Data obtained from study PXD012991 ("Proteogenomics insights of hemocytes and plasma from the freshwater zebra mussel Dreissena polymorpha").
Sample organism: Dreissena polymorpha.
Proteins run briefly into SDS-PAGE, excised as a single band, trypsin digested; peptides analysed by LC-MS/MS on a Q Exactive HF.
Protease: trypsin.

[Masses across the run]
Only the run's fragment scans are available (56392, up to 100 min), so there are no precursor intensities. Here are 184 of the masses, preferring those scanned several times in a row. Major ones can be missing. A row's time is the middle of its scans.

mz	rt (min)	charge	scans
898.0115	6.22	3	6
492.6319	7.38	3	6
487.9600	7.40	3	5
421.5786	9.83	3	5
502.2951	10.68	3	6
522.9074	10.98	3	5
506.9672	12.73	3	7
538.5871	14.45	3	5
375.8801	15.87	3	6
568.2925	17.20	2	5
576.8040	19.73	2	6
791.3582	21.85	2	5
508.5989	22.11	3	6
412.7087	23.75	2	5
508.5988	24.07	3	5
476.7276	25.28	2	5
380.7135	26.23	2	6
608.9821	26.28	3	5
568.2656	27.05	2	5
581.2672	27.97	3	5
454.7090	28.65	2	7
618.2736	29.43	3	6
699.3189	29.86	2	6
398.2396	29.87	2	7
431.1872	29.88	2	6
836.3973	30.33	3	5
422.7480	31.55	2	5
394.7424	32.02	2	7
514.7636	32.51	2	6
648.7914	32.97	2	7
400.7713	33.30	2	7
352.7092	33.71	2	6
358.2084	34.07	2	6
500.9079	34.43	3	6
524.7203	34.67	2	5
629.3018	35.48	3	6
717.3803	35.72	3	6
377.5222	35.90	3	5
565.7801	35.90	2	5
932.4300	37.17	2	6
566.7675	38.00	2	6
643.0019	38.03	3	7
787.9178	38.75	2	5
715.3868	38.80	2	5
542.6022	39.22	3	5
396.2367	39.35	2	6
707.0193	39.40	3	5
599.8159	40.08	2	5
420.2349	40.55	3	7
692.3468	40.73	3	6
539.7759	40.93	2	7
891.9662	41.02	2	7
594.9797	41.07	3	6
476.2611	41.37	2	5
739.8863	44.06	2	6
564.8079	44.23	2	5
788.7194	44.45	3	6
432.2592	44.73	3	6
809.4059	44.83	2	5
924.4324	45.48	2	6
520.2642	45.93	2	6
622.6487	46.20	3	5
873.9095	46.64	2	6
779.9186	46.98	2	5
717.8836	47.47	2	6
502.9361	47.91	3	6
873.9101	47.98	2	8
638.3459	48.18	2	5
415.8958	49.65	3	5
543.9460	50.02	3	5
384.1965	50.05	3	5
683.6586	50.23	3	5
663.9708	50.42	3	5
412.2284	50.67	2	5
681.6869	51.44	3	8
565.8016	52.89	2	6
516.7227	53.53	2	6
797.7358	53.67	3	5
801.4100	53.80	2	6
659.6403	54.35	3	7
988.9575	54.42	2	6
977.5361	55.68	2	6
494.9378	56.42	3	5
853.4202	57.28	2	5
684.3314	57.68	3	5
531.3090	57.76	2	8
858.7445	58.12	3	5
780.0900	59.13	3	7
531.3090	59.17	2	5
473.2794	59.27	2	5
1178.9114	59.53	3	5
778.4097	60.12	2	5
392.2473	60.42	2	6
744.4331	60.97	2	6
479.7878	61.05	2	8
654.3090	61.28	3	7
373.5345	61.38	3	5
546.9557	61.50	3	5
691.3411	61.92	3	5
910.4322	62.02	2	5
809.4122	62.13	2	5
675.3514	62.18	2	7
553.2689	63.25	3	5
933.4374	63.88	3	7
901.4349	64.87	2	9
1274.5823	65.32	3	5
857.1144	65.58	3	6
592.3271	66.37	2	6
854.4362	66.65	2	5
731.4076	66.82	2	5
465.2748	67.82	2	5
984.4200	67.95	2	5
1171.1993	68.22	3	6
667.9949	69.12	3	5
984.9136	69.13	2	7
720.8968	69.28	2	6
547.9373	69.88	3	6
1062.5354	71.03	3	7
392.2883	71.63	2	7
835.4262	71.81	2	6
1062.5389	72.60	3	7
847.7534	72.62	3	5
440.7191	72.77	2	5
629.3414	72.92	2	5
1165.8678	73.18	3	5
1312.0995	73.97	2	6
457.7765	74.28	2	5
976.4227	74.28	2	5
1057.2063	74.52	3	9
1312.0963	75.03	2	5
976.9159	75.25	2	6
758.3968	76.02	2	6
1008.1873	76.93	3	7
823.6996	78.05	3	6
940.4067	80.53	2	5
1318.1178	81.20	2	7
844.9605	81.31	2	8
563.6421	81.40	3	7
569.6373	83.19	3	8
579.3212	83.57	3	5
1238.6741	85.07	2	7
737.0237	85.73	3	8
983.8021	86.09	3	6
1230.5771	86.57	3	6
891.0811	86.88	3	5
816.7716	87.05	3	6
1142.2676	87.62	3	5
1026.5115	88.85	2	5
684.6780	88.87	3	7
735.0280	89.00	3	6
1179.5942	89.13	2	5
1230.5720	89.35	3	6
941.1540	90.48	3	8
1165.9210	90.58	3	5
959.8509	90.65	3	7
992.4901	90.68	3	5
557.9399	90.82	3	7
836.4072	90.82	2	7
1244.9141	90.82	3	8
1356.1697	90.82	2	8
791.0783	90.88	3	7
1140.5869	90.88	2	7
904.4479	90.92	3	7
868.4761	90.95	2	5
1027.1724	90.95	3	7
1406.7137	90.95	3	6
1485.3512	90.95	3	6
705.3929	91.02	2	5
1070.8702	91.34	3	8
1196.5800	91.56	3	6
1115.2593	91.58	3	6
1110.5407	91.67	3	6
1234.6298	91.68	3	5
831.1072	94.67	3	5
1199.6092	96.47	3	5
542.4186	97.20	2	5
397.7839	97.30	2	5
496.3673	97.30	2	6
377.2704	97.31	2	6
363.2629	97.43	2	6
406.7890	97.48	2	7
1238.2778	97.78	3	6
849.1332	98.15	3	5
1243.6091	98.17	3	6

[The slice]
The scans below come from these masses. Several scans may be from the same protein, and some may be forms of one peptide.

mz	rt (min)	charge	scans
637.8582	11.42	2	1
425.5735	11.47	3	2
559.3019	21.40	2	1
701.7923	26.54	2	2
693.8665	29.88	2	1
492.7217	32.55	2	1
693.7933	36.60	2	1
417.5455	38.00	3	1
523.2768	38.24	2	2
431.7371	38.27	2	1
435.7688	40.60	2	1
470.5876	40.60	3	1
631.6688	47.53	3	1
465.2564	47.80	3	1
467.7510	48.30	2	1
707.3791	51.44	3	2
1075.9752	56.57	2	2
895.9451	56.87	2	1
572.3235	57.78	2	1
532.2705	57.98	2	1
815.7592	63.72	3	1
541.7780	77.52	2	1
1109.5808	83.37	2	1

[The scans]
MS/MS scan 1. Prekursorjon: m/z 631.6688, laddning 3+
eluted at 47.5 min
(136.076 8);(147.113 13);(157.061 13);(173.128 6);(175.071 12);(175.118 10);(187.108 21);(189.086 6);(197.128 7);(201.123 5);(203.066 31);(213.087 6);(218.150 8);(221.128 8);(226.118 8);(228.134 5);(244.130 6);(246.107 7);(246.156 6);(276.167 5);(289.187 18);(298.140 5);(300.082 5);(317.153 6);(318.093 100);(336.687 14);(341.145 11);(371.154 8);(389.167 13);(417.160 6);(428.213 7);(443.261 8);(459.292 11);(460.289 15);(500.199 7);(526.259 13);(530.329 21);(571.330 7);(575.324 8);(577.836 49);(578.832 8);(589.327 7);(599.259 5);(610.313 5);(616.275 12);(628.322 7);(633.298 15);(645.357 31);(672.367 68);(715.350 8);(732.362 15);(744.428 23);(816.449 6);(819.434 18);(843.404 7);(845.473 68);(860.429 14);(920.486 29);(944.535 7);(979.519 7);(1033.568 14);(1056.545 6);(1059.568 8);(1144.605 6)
First choice: DKFNQVQITFPDQGKK (prob. 99%)
Source protein: K Homology domain-containing protein (DPMN_129122, A0A9D4H8G3)
Fragment matches: {"147.113": "y1", "226.118": "b2-H2O", "244.130": "b2", "317.153": "b5^2+", "336.687": "y6^2+", "341.145": "internal-PDQ", "443.261": "y4-NH3", "460.289": "y4", "526.259": "internal-PDQGK", "616.275": "b5-NH3", "633.298": "b5", "672.367": "y6", "715.350": "b6-NH3", "732.362": "b6", "819.434": "y7", "843.404": "b7-NH3", "860.429": "b7", "920.486": "y8", "1033.568": "y9", "1056.545": "b9-H2O", "1144.605": "y10-NH3"}
Another precursor seems to contribute: SDDVTVDAGLAAK, 2+, precursor 631.32. Ions: b2 203.066, y2 218.150, y3 289.187, b3 318.093, b4 417.160, y5 459.292, y6 530.329, y7 645.357, y8 744.428, y9 845.473, y10 944.535, y11 1059.568

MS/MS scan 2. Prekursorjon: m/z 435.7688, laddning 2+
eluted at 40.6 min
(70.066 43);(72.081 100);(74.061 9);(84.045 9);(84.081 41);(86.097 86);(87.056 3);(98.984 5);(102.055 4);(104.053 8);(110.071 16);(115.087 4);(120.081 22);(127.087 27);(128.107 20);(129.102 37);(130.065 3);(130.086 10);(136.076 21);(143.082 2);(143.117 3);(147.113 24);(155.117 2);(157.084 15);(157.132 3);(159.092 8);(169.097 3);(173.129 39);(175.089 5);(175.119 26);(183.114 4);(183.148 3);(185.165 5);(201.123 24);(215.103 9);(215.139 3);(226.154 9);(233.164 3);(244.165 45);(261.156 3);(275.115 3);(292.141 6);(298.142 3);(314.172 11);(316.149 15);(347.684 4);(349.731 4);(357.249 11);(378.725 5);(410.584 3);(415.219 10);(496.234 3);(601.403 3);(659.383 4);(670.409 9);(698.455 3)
First choice: VTDVVLPK (prob. 99%)
Source protein: Neurobeachin (DPMN_159519, A0A9D4ELK2)
Fragment matches: {"70.066": "imm(P)", "72.081": "imm(V)", "74.061": "imm(T)", "84.081": "imm(K-NH3)", "86.097": "imm(L/I)", "129.102": "y1-H2O", "130.086": "y1-NH3", "147.113": "y1", "173.129": "a2", "183.114": "b2-H2O", "201.123": "b2", "215.103": "internal-DV", "226.154": "y2-H2O", "244.165": "y2", "298.142": "b3-H2O", "314.172": "internal-DVV", "316.149": "b3", "357.249": "y3", "415.219": "b4", "670.409": "y6"}

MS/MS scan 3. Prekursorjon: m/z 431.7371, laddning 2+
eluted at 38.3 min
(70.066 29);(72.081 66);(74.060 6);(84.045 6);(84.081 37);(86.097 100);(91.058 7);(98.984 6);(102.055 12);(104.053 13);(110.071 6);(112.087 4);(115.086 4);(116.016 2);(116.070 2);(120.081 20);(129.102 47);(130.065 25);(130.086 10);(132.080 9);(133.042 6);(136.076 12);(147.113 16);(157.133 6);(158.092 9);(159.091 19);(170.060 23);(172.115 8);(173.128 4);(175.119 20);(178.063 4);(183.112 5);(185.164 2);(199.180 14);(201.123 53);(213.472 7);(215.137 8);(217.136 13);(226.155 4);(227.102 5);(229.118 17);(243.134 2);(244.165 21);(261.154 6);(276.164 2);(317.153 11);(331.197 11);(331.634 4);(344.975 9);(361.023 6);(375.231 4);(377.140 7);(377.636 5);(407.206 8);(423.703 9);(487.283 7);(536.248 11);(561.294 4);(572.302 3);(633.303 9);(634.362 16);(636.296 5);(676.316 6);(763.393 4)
First choice: VEFGVSPK (prob. 90%)
Source protein: PurE domain-containing protein (DPMN_107714, A0A9D4QK77)
Fragment matches: {"70.066": "imm(P)", "72.081": "imm(V)", "84.045": "imm(E-H2O)", "84.081": "imm(K-NH3)", "102.055": "imm(E)", "120.081": "imm(F)", "129.102": "y1-H2O", "130.086": "y1-NH3", "147.113": "y1", "201.123": "a2", "226.155": "y2-H2O", "229.118": "b2", "244.165": "y2", "331.197": "y3", "487.283": "y5", "763.393": "y7"}

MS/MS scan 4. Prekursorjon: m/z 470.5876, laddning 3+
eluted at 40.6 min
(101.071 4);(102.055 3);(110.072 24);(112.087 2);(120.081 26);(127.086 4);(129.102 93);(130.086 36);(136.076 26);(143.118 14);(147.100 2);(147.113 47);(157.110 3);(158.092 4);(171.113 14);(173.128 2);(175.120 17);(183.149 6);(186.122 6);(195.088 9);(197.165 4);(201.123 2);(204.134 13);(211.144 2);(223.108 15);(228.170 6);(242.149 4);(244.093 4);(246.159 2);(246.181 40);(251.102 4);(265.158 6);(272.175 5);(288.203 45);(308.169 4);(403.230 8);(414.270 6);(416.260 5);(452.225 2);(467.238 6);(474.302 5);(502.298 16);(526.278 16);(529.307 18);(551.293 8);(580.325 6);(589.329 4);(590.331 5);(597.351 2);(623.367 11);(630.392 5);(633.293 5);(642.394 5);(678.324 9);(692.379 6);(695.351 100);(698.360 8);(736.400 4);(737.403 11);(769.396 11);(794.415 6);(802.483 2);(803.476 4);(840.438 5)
First choice: KIM[Oxidation]EDFKVDLR (prob. 99%)
Source protein: K Homology domain-containing protein (DPMN_129122, A0A9D4H8G3)
Fragment matches: {"102.055": "imm(E)", "112.087": "imm(R-NH3)", "120.081": "imm(F)", "157.110": "y1-H2O", "158.092": "y1-NH3", "175.120": "y1", "288.203": "y2", "403.230": "y3", "502.298": "y4", "630.392": "y5", "633.293": "b5"}

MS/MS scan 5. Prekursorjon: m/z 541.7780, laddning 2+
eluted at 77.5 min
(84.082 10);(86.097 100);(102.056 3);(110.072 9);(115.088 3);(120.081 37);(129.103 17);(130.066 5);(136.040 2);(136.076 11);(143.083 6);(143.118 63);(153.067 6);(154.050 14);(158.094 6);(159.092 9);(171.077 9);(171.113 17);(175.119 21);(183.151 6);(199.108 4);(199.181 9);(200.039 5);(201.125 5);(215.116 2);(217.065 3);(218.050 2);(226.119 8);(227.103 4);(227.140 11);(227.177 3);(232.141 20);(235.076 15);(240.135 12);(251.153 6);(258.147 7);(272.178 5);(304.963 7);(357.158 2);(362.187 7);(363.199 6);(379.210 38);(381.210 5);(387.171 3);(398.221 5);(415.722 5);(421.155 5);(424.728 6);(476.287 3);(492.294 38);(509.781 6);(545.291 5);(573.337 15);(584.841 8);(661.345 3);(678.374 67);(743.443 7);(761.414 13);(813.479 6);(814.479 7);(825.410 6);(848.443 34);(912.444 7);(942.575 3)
First choice: GLSM[Oxidation]WLFGR (prob. 99%)
Source protein: Innexin (inx, A0A9D4KCZ9)
Fragment matches: {"86.097": "imm(L/I)", "120.081": "imm(F)", "143.118": "a2", "158.094": "y1-NH3", "159.092": "imm(W)", "171.113": "b2", "175.119": "y1", "201.125": "internal-LS", "215.116": "y2-NH3", "217.065": "internal-SM[Oxidation]-H2O", "232.141": "y2", "235.076": "internal-SM[Oxidation]", "240.135": "b3-H2O", "258.147": "b3", "362.187": "y3-NH3", "379.210": "y3", "387.171": "b4-H2O", "421.155": "internal-SM[Oxidation]W", "492.294": "y4", "509.781": "precursor-CH4SO^2+", "661.345": "y5-NH3", "678.374": "y5", "761.414": "y6-CH4SO", "825.410": "y6", "848.443": "y7-CH4SO", "912.444": "y7"}

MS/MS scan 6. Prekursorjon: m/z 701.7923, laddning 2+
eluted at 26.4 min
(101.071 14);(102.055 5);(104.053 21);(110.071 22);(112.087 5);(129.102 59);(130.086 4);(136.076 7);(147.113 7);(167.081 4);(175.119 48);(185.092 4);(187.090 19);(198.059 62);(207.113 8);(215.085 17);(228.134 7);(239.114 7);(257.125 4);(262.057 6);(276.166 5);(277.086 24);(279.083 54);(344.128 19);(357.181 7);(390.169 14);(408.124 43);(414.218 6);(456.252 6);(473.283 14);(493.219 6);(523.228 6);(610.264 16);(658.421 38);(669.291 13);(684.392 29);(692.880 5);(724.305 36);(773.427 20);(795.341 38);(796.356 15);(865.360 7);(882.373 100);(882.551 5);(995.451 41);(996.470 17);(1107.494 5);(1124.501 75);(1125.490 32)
First choice: MM[Oxidation]ELSANSSC[Carbamidomethyl]TR (prob. 70%) / M[Oxidation]MELSANSSC[Carbamidomethyl]TR (prob. 25%)
Source protein: Innexin (inx, A0A9D4KCZ9)
Fragment matches, assuming the first: {"102.055": "imm(E)", "104.053": "imm(M)", "112.087": "imm(R-NH3)", "175.119": "y1", "215.085": "b2-CH4SO", "276.166": "y2", "277.086": "internal-M[Oxidation]E", "279.083": "b2", "344.128": "b3-CH4SO", "390.169": "internal-M[Oxidation]EL", "408.124": "b3", "523.228": "y4", "610.264": "y5", "724.305": "y6", "795.341": "y7", "882.373": "y8", "995.451": "y9", "1124.501": "y10"}

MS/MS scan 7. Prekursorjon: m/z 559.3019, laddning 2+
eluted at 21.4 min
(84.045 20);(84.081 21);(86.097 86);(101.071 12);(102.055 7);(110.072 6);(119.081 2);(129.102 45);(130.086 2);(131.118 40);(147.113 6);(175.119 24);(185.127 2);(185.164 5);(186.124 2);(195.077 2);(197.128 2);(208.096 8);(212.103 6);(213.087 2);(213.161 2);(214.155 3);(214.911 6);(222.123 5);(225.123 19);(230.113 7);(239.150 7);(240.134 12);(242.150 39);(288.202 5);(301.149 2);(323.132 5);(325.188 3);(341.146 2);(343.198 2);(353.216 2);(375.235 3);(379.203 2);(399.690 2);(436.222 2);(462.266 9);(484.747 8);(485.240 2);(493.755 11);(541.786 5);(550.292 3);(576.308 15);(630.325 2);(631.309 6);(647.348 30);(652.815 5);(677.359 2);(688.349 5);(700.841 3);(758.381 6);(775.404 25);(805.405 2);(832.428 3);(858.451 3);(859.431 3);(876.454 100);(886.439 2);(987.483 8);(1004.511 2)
First choice: LQTQANSSIR (prob. 99%)
Source protein: K Homology domain-containing protein (DPMN_129122, A0A9D4H8G3)
Fragment matches: {"84.045": "imm(Q-NH3)", "86.097": "imm(L/I)", "101.071": "imm(Q)", "175.119": "y1", "212.103": "internal-QT-H2O", "214.155": "a2", "225.123": "b2-NH3", "230.113": "internal-QT", "242.150": "b2", "288.202": "y2", "301.149": "internal-TQA", "325.188": "b3-H2O", "343.198": "b3", "375.235": "y3", "379.203": "y7-H2O^2+", "462.266": "y4", "493.755": "y9-H2O^2+", "550.292": "precursor-H2O^2+", "576.308": "y5", "630.325": "y6-NH3", "647.348": "y6", "758.381": "y7-NH3", "775.404": "y7", "858.451": "y8-H2O", "859.431": "y8-NH3", "876.454": "y8", "987.483": "y9-NH3", "1004.511": "y9"}

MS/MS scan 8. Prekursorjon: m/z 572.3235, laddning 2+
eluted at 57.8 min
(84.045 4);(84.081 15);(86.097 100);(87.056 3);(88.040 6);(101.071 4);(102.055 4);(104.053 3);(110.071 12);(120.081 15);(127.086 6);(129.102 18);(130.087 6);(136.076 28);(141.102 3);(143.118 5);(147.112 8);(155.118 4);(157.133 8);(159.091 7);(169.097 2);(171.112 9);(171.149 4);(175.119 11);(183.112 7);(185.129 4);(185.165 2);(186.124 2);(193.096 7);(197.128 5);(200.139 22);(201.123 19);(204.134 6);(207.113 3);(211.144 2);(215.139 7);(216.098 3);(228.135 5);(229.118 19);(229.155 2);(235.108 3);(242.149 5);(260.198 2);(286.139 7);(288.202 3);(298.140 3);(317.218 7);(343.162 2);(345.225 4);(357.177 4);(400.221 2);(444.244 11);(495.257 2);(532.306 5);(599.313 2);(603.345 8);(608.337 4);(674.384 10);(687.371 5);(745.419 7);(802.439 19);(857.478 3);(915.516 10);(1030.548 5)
First choice: IDLGAAASQLGK (prob. 99%)
Source protein: ENTH domain-containing protein (DPMN_167472, A0A9D4EZY4)
Fragment matches: {"84.045": "imm(Q-NH3)", "84.081": "imm(K-NH3)", "86.097": "imm(L/I)", "88.040": "imm(D)", "101.071": "imm(Q)", "129.102": "y1-H2O", "130.087": "y1-NH3", "143.118": "internal-LG-CO", "147.112": "y1", "171.112": "internal-LG", "186.124": "y2-H2O", "201.123": "a2", "204.134": "y2", "216.098": "internal-SQ", "229.118": "b2", "242.149": "internal-QL", "286.139": "internal-DLG", "317.218": "y3", "357.177": "internal-DLGA", "400.221": "internal-ASQL", "532.306": "y5", "603.345": "y6", "674.384": "y7", "745.419": "y8", "802.439": "y9", "915.516": "y10", "1030.548": "y11"}

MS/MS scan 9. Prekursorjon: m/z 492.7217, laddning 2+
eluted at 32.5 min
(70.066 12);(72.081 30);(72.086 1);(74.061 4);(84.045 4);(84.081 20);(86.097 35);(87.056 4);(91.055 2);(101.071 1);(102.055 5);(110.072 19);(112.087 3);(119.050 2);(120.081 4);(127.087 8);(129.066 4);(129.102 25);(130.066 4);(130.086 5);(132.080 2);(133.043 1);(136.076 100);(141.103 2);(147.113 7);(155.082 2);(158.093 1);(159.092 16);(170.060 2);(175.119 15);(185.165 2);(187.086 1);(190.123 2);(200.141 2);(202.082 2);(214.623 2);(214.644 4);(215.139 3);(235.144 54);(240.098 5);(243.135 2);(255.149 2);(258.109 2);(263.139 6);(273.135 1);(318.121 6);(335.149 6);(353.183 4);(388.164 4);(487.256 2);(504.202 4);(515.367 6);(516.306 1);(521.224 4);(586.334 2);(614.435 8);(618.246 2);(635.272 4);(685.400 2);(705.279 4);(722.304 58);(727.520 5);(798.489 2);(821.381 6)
First choice: YVSNWC[Carbamidomethyl]R (prob. 99%)
Source protein: Innexin (inx, A0A9D4KCZ9)
Fragment matches: {"72.081": "imm(V)", "87.056": "imm(N)", "112.087": "imm(R-NH3)", "133.043": "imm(C(cam))", "136.076": "imm(Y)", "158.093": "y1-NH3", "159.092": "imm(W)", "175.119": "y1", "202.082": "internal-SN", "235.144": "a2", "263.139": "b2", "318.121": "y2-NH3", "335.149": "y2", "388.164": "internal-SNW", "504.202": "y3-NH3", "521.224": "y3", "618.246": "y4-NH3", "635.272": "y4", "705.279": "y5-NH3", "722.304": "y5", "821.381": "y6"}

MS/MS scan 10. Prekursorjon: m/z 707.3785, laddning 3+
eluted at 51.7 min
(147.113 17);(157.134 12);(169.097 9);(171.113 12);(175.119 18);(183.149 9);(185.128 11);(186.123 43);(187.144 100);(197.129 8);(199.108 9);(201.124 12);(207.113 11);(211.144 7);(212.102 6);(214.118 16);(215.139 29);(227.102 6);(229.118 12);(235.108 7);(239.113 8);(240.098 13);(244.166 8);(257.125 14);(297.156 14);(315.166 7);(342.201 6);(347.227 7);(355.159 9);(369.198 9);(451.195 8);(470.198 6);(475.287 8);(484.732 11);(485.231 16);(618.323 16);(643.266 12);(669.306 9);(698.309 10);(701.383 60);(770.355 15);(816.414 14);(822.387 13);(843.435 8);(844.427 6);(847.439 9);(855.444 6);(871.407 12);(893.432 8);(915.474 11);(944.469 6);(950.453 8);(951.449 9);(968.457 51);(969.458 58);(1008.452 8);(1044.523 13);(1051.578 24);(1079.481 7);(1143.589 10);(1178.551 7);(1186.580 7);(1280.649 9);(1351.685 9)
First choice: NVTIIDIANDPVSSKDYKK (prob. 90%)
Source protein: Phosphatidylinositol transfer protein N-terminal domain-containing protein (DPMN_100123, A0A9D4LGS8)
Fragment matches: {"147.113": "y1", "186.123": "a2", "214.118": "b2", "297.156": "b3-H2O", "315.166": "b3", "342.201": "internal-IID", "1051.578": "y9", "1280.649": "y11", "1351.685": "y12"}
Another precursor seems to contribute: TLQQQTFKVEVDPEQTVK, 3+, precursor 706.71. Ions: b2 215.139, y3 347.227, y4 475.287, y6 701.383, y7 816.414, y8 915.474, y9 1044.523, y10 1143.589

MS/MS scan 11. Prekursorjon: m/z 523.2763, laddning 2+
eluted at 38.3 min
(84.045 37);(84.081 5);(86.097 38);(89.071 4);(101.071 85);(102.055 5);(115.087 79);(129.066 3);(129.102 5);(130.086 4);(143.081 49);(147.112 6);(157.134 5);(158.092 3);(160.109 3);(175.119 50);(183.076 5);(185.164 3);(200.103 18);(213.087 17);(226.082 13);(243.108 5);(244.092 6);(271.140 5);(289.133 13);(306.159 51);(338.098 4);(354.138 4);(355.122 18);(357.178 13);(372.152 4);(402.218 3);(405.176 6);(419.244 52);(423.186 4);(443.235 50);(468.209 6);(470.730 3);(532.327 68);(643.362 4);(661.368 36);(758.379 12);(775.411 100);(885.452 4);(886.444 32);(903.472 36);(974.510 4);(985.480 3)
First choice: AAQINAGC[Carbamidomethyl]LK (prob. 60%) / AAQNIAGC[Carbamidomethyl]LK (prob. 5%)
Source protein: Uncharacterized protein (DPMN_040301, A0A9D4CXV7), if the peptide is right
Fragment matches, assuming the first: {"84.045": "imm(Q-NH3)", "84.081": "imm(K-NH3)", "86.097": "imm(L/I)", "101.071": "imm(Q)", "115.087": "a2", "129.102": "y1-H2O", "130.086": "y1-NH3", "143.081": "b2", "147.112": "y1", "243.108": "internal-NAG", "271.140": "b3", "402.218": "y3-H2O", "758.379": "y7-NH3", "775.411": "y7", "886.444": "y8-NH3", "903.472": "y8", "974.510": "y9"}

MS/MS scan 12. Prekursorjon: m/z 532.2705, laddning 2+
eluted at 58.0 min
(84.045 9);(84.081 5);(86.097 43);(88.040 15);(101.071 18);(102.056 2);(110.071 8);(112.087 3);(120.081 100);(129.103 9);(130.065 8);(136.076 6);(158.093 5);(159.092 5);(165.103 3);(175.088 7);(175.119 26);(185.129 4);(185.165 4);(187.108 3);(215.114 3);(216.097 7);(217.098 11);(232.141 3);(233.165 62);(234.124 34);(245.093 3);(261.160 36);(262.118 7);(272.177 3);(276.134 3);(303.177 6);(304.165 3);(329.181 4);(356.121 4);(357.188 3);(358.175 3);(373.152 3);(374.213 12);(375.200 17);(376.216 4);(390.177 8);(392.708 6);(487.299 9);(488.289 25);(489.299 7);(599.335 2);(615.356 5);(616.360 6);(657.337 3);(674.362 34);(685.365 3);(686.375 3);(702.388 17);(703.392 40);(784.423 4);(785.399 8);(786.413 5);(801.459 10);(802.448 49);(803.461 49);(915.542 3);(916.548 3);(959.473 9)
First choice: NFQWIAER (prob. 99%)
Source protein: PurE domain-containing protein (DPMN_107714, A0A9D4QK77)
Fragment matches: {"84.045": "imm(E-H2O)", "86.097": "imm(L/I)", "101.071": "imm(Q)", "102.056": "imm(E)", "112.087": "imm(R-NH3)", "120.081": "imm(F)", "158.093": "y1-NH3", "159.092": "imm(W)", "175.119": "y1", "185.129": "internal-IA", "234.124": "a2", "245.093": "b2-NH3", "262.118": "b2", "276.134": "internal-FQ", "304.165": "y2", "357.188": "y3-H2O", "358.175": "y3-NH3", "373.152": "b3-NH3", "375.200": "y3", "390.177": "b3", "392.708": "y6-H2O^2+", "657.337": "y5-NH3", "674.362": "y5", "785.399": "y6-NH3"}
Another precursor seems to contribute: FLVSQLAAGR, 2+, precursor 531.31. Ions: y2 232.141, b2 261.160, y3 303.177, y4 374.213, y5 487.299, y6 615.356, y7 702.388, y8 801.459

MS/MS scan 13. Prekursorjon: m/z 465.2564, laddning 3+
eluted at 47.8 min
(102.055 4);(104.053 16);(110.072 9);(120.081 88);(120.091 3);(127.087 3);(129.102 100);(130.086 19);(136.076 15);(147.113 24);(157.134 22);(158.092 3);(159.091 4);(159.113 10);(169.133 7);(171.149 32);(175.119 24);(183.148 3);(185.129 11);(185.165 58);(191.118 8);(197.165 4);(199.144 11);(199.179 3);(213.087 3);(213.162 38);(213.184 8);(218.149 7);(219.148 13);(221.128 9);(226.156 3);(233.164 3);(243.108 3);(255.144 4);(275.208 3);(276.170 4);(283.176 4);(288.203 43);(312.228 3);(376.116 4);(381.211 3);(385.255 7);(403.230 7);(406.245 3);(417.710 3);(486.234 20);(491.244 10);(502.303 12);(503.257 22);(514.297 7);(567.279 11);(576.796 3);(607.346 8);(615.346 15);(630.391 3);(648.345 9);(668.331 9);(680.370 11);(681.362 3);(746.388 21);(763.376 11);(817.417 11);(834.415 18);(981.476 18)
Relative to scan 4, the neutral mass is about 15.99 Da lighter. The peaks in common include scan 4's y1, y2, y3, y4 and y5.
First choice: KIMEDFKVDLR (prob. 99%)
Source protein: K Homology domain-containing protein (DPMN_129122, A0A9D4H8G3)
Fragment matches: {"102.055": "imm(E)", "104.053": "imm(M)", "120.081": "imm(F)", "158.092": "y1-NH3", "175.119": "y1", "288.203": "y2", "376.116": "internal-MED", "403.230": "y3", "502.303": "y4", "576.796": "y9^2+", "630.391": "y5"}

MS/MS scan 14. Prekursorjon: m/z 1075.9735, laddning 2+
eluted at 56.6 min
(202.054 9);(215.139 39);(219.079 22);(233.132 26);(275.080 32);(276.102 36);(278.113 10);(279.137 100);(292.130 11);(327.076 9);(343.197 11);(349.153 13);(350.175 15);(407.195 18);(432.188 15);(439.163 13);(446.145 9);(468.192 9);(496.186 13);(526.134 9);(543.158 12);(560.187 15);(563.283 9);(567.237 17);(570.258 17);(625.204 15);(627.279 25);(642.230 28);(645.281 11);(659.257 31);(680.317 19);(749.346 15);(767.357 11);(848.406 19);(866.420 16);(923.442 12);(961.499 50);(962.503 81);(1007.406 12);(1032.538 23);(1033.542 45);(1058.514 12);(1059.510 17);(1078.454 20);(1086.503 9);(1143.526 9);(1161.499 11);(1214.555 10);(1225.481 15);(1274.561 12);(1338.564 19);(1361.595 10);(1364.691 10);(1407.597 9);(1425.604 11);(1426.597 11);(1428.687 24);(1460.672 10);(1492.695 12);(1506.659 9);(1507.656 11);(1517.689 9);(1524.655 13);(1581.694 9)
First choice: not identified

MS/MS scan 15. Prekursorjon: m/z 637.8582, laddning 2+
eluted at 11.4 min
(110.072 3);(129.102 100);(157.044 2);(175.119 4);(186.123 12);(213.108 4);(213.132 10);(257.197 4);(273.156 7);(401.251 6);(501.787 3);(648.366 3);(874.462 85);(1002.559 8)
First choice: SGKKPETTALSR (prob. 90%)
Source protein: HMG box domain-containing protein (DPMN_024192, A0A9D4LNF9)
Fragment matches: {"175.119": "y1", "186.123": "internal-GK", "257.197": "internal-KK", "273.156": "b3", "401.251": "b4", "501.787": "y9^2+", "648.366": "y6", "874.462": "y8", "1002.559": "y9"}

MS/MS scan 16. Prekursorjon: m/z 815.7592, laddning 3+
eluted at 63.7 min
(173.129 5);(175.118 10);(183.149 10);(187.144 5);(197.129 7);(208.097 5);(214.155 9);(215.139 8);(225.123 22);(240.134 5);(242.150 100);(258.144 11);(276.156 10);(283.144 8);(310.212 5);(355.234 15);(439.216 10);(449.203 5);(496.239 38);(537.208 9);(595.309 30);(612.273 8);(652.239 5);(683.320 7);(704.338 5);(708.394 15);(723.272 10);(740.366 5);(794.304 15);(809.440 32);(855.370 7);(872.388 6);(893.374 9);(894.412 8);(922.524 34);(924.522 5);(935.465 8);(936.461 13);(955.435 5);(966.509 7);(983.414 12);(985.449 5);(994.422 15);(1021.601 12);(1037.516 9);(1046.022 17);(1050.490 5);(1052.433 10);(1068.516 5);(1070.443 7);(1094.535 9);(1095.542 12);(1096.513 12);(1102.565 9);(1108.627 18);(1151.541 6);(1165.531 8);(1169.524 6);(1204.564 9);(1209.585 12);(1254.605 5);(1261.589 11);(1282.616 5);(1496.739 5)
First choice: IQLPERNDENQSVITIVGYEK (prob. 99%)
Source protein: K Homology domain-containing protein (DPMN_129122, A0A9D4H8G3)
Fragment matches: {"187.144": "internal-IT-CO", "197.129": "internal-IT-H2O", "214.155": "a2", "215.139": "internal-IT", "225.123": "b2-NH3", "242.150": "b2", "258.144": "y2-H2O", "276.156": "y2", "355.234": "b3", "439.216": "y3", "449.203": "internal-VGYE", "496.239": "y4", "595.309": "y5", "612.273": "internal-PERND", "708.394": "y6", "809.440": "y7", "922.524": "y8", "966.509": "b8", "1021.601": "y9", "1037.516": "y18-NH3^2+", "1046.022": "y18^2+", "1095.542": "b9", "1102.565": "y19^2+", "1108.627": "y10", "1209.585": "b10"}
Another precursor seems to contribute: SEHSLASSLSSVGPITVAADC[Carbamidomethyl]SDR, 3+, precursor 816.05. Ions: y1 175.118, y4 537.208, y5 652.239, y6 723.272, y7 794.304, y8 893.374, y9 994.422, y11 1204.564, y12 1261.589

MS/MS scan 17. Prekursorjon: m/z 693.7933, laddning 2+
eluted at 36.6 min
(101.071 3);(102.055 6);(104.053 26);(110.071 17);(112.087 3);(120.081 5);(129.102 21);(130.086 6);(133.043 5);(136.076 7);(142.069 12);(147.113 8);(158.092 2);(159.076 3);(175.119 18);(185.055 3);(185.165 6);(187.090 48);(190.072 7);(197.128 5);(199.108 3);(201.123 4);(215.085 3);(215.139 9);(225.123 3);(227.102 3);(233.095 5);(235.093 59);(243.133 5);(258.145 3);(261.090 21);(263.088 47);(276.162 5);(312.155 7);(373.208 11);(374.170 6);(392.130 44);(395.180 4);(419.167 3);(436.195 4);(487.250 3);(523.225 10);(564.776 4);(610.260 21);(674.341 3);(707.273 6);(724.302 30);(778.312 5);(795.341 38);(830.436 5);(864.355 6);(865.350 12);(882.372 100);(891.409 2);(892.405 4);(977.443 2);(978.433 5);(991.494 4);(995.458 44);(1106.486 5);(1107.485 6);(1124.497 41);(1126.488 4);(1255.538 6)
First choice: MMELSANSSC[Carbamidomethyl]TR (prob. 99%)
Source protein: Innexin (inx, A0A9D4KCZ9)
Fragment matches: {"102.055": "imm(E)", "104.053": "imm(M)", "112.087": "imm(R-NH3)", "133.043": "imm(C(cam))", "158.092": "y1-NH3", "159.076": "internal-SA", "175.119": "y1", "201.123": "internal-LS", "215.139": "internal-EL-CO", "225.123": "internal-EL-H2O", "233.095": "internal-ME-CO", "235.093": "a2", "243.133": "internal-EL", "261.090": "internal-ME", "263.088": "b2", "392.130": "b3", "419.167": "y3-NH3", "436.195": "y3", "523.225": "y4", "610.260": "y5", "707.273": "y6-NH3", "724.302": "y6", "778.312": "y7-NH3", "795.341": "y7", "864.355": "b8", "865.350": "y8-NH3", "882.372": "y8", "977.443": "y9-H2O", "978.433": "y9-NH3", "995.458": "y9", "1106.486": "y10-H2O", "1107.485": "y10-H2O 13C", "1124.497": "y10", "1255.538": "y11"}

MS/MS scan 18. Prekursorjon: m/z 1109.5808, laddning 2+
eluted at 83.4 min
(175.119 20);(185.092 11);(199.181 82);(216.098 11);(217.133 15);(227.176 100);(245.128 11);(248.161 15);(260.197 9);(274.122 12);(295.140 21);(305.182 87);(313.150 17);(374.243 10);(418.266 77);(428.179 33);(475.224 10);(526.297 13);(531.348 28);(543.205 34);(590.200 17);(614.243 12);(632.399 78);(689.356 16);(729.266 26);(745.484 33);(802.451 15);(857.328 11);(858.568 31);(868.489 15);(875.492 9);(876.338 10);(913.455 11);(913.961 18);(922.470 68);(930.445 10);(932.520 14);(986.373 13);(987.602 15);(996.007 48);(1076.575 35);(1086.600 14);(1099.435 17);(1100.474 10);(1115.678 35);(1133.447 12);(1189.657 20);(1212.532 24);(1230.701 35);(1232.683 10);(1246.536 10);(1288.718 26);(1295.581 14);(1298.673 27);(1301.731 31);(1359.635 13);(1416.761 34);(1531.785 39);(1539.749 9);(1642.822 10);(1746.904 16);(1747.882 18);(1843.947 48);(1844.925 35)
First choice: IIFPSQDDADQELITIIGTK selected as M+1 (prob. 90%)
Source protein: K Homology domain-containing protein (DPMN_129122, A0A9D4H8G3)
Fragment matches: {"185.092": "internal-PS", "199.181": "a2", "216.098": "internal-SQ", "217.133": "internal-FP-CO", "227.176": "b2", "245.128": "internal-FP", "248.161": "y2", "295.140": "internal-PSQ-H2O", "305.182": "y3", "313.150": "internal-PSQ", "374.243": "b3", "418.266": "y4", "428.179": "internal-PSQD", "531.348": "y5", "543.205": "internal-PSQDD", "614.243": "internal-PSQDDA", "632.399": "y6", "745.484": "y7", "858.568": "y8", "913.455": "y17-H2O^2+", "913.961": "y17-NH3^2+", "922.470": "y17^2+", "987.602": "y9", "996.007": "y18^2+", "1115.678": "y10", "1230.701": "y11", "1301.731": "y12", "1416.761": "y13", "1531.785": "y14", "1642.822": "y15-NH3", "1746.904": "y16", "1843.947": "y17"}

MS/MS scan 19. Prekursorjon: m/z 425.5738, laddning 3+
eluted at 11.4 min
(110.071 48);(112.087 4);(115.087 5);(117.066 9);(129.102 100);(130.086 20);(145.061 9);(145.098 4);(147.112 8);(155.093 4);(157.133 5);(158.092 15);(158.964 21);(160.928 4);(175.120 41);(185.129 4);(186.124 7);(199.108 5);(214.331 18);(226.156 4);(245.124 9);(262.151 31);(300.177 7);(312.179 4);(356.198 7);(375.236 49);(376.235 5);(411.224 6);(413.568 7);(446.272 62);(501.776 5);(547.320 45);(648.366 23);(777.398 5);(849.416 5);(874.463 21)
Same neutral mass as scan 15, at another charge and at about the same time. The peaks in common include scan 15's y1, y6, y8 and y9^2+.
First choice: SGKKPETTALSR (prob. 99%)
Source protein: HMG box domain-containing protein (DPMN_024192, A0A9D4LNF9)
Fragment matches: {"112.087": "imm(R-NH3)", "117.066": "a2", "145.061": "b2", "157.133": "internal-AL-CO", "158.092": "y1-NH3", "175.120": "y1", "185.129": "internal-AL", "186.124": "internal-GK", "226.156": "internal-KP", "245.124": "y2-NH3", "262.151": "y2", "375.236": "y3", "446.272": "y4", "501.776": "y9^2+", "547.320": "y5", "648.366": "y6", "874.463": "y8"}

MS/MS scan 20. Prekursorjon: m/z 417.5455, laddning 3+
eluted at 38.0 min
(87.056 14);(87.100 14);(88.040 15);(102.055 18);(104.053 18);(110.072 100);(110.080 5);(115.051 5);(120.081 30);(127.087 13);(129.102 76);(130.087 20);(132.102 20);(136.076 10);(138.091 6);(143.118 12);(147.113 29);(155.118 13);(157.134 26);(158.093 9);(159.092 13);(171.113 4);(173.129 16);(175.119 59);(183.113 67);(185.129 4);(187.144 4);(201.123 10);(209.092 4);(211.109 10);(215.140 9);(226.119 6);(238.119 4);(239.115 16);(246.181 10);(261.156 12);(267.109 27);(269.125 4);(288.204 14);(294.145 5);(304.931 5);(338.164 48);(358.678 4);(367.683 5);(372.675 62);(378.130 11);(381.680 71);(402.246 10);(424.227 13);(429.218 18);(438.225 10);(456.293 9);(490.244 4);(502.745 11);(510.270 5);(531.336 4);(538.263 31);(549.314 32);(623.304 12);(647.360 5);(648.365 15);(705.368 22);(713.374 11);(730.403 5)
First choice: HETAVHSLENL selected as M+1 (prob. 99%)
Source protein: Innexin (inx, A0A9D4KCZ9)
Fragment matches: {"87.056": "imm(N)", "102.055": "imm(E)", "110.072": "imm(H)", "132.102": "y1", "239.115": "a2", "267.109": "b2", "338.164": "b6^2+", "372.675": "b7-H2O^2+", "381.680": "b7^2+", "429.218": "b8-H2O^2+", "438.225": "b8^2+", "502.745": "b9^2+", "510.270": "a5", "538.263": "b5"}

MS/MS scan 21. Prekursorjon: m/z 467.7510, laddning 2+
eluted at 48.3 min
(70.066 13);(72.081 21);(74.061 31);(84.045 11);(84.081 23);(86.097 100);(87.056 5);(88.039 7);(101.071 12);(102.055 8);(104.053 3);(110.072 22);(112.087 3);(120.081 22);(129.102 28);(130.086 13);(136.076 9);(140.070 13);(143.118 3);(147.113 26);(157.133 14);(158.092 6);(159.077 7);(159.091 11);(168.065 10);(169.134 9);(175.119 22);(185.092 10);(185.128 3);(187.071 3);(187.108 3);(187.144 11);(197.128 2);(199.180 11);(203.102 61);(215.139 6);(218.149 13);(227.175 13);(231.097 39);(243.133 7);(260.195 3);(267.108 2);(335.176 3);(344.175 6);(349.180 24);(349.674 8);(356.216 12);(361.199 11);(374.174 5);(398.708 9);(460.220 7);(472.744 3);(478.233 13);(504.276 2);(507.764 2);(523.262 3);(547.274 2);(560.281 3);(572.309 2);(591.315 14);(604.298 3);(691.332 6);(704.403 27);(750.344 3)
First choice: TELLEMAK (prob. 99%)
Source protein: K Homology domain-containing protein (DPMN_129122, A0A9D4H8G3)
Fragment matches: {"74.061": "a1", "84.045": "imm(E-H2O)", "84.081": "imm(K-NH3)", "86.097": "imm(L/I)", "102.055": "imm(E)", "104.053": "imm(M)", "129.102": "y1-H2O", "130.086": "y1-NH3", "147.113": "y1", "199.180": "internal-LL-CO", "203.102": "a2", "215.139": "internal-EL-CO", "218.149": "y2", "227.175": "internal-LL", "231.097": "b2", "243.133": "internal-EL", "356.216": "internal-ELL", "374.174": "internal-LEM", "460.220": "y4-H2O", "478.233": "y4", "591.315": "y5", "704.403": "y6"}

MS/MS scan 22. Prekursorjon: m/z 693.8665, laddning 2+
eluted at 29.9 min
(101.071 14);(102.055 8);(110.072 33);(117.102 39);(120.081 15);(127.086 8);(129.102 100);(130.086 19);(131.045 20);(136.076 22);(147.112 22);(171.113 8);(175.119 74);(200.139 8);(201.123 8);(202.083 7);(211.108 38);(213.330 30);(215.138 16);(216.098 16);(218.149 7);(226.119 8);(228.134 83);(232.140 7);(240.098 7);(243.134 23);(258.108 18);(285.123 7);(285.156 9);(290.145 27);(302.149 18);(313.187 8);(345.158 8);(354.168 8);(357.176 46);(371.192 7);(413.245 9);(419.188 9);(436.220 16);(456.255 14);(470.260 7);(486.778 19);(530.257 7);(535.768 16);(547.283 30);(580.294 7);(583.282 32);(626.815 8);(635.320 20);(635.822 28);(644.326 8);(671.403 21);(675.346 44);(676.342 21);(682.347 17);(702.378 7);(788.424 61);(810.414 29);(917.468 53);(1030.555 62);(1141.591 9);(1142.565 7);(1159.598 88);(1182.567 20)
First choice: VQELELQKEDR (prob. 99%)
Source protein: K Homology domain-containing protein (DPMN_129122, A0A9D4H8G3)
Fragment matches: {"101.071": "imm(Q)", "102.055": "imm(E)", "175.119": "y1", "200.139": "a2", "211.108": "b2-NH3", "215.138": "internal-EL-CO", "228.134": "b2", "240.098": "internal-QE-H2O", "243.134": "internal-EL", "258.108": "internal-QE", "290.145": "y2", "357.176": "b3", "371.192": "internal-QEL", "419.188": "y3", "470.260": "b4", "530.257": "y4-NH3", "547.283": "y4", "580.294": "y9^2+", "635.320": "y10-H2O^2+", "635.822": "y10-NH3^2+", "644.326": "y10^2+", "675.346": "y5", "788.424": "y6", "917.468": "y7", "1030.555": "y8", "1141.591": "y9-H2O", "1142.565": "y9-NH3", "1159.598": "y9"}

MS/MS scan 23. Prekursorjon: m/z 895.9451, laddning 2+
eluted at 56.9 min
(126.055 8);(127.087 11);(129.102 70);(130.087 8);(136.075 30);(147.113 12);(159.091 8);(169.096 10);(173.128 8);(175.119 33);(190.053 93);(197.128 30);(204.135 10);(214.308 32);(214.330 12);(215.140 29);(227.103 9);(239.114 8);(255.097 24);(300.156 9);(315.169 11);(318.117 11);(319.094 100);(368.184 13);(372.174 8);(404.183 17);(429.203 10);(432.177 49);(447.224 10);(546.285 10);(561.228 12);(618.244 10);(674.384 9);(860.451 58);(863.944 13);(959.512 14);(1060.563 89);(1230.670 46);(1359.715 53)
First choice: [Acetyl]-M[Oxidation]EIEGITVGEKVNEGK (prob. 99%)
Source protein: PurE domain-containing protein (DPMN_107714, A0A9D4QK77)
Fragment matches: {"129.102": "y1-H2O", "130.087": "y1-NH3", "147.113": "y1", "190.053": "b1", "197.128": "internal-IT-H2O", "204.135": "y2", "215.140": "internal-IT", "255.097": "b2-CH4SO", "300.156": "internal-IEG", "315.169": "y3-H2O", "319.094": "b2", "368.184": "b3-CH4SO", "372.174": "internal-EIE", "404.183": "a3", "429.203": "y4-H2O", "432.177": "b3", "447.224": "y4", "546.285": "y5", "561.228": "b4", "618.244": "b5", "674.384": "y6", "860.451": "y8", "863.944": "precursor-CH4SO^2+", "959.512": "y9", "1060.563": "y10", "1230.670": "y12", "1359.715": "y13"}

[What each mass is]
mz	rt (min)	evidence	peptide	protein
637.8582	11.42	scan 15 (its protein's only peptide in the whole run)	SGKKPETTALSR	HMG box domain-containing protein (A0A9D4LNF9) (rests on one peptide)
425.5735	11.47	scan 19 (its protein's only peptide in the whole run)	SGKKPETTALSR	HMG box domain-containing protein (A0A9D4LNF9) (rests on one peptide)
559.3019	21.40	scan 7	LQTQANSSIR	K Homology domain-containing protein (A0A9D4H8G3)
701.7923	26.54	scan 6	MM[Oxidation]ELSANSSC[Carbamidomethyl]TR (site uncertain)	inx
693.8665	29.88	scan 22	VQELELQKEDR	K Homology domain-containing protein (A0A9D4H8G3)
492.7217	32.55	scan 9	YVSNWC[Carbamidomethyl]R	inx
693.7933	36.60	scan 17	MMELSANSSC[Carbamidomethyl]TR	inx
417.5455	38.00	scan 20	HETAVHSLENL selected as M+1	inx
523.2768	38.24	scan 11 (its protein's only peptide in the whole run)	AAQINAGC[Carbamidomethyl]LK (uncertain)	Uncharacterized protein (A0A9D4CXV7), if the peptide is right (rests on one peptide)
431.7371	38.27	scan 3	VEFGVSPK	PurE domain-containing protein (A0A9D4QK77)
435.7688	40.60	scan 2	VTDVVLPK	Neurobeachin (A0A9D4ELK2)
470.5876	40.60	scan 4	KIM[Oxidation]EDFKVDLR	K Homology domain-containing protein (A0A9D4H8G3)
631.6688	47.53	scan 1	DKFNQVQITFPDQGKK	K Homology domain-containing protein (A0A9D4H8G3)
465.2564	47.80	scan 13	KIMEDFKVDLR	K Homology domain-containing protein (A0A9D4H8G3)
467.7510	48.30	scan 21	TELLEMAK	K Homology domain-containing protein (A0A9D4H8G3)
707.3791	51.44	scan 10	NVTIIDIANDPVSSKDYKK	Phosphatidylinositol transfer protein N-terminal domain-containing protein (A0A9D4LGS8)
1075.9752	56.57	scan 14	unknown	-
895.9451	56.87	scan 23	[Acetyl]-M[Oxidation]EIEGITVGEKVNEGK	PurE domain-containing protein (A0A9D4QK77)
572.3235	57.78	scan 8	IDLGAAASQLGK	ENTH domain-containing protein (A0A9D4EZY4)
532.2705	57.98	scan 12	NFQWIAER	PurE domain-containing protein (A0A9D4QK77)
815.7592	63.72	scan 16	IQLPERNDENQSVITIVGYEK	K Homology domain-containing protein (A0A9D4H8G3)
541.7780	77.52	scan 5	GLSM[Oxidation]WLFGR	inx
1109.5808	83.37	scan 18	IIFPSQDDADQELITIIGTK selected as M+1	K Homology domain-containing protein (A0A9D4H8G3)

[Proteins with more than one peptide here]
- Scans 1, 4, 7, 13, 16, 18, 21 and 22: 7 peptides of K Homology domain-containing protein (DPMN_129122, A0A9D4H8G3). These scans cover residues 69-78, 417-424, 457-472, 683-702, 948-958, 996-1016 and 1060-1070 of its 1188 residues.
- Scans 3, 12 and 23: 3 peptides of PurE domain-containing protein (DPMN_107714, A0A9D4QK77). These scans cover residues 1-16, 191-198 and 247-254 of its 429 residues.
- Scans 5, 6, 9, 17 and 20: 4 peptides of Innexin (inx, A0A9D4KCZ9). These scans cover residues 7-15, 175-181, 325-336 and 381-391 of its 391 residues.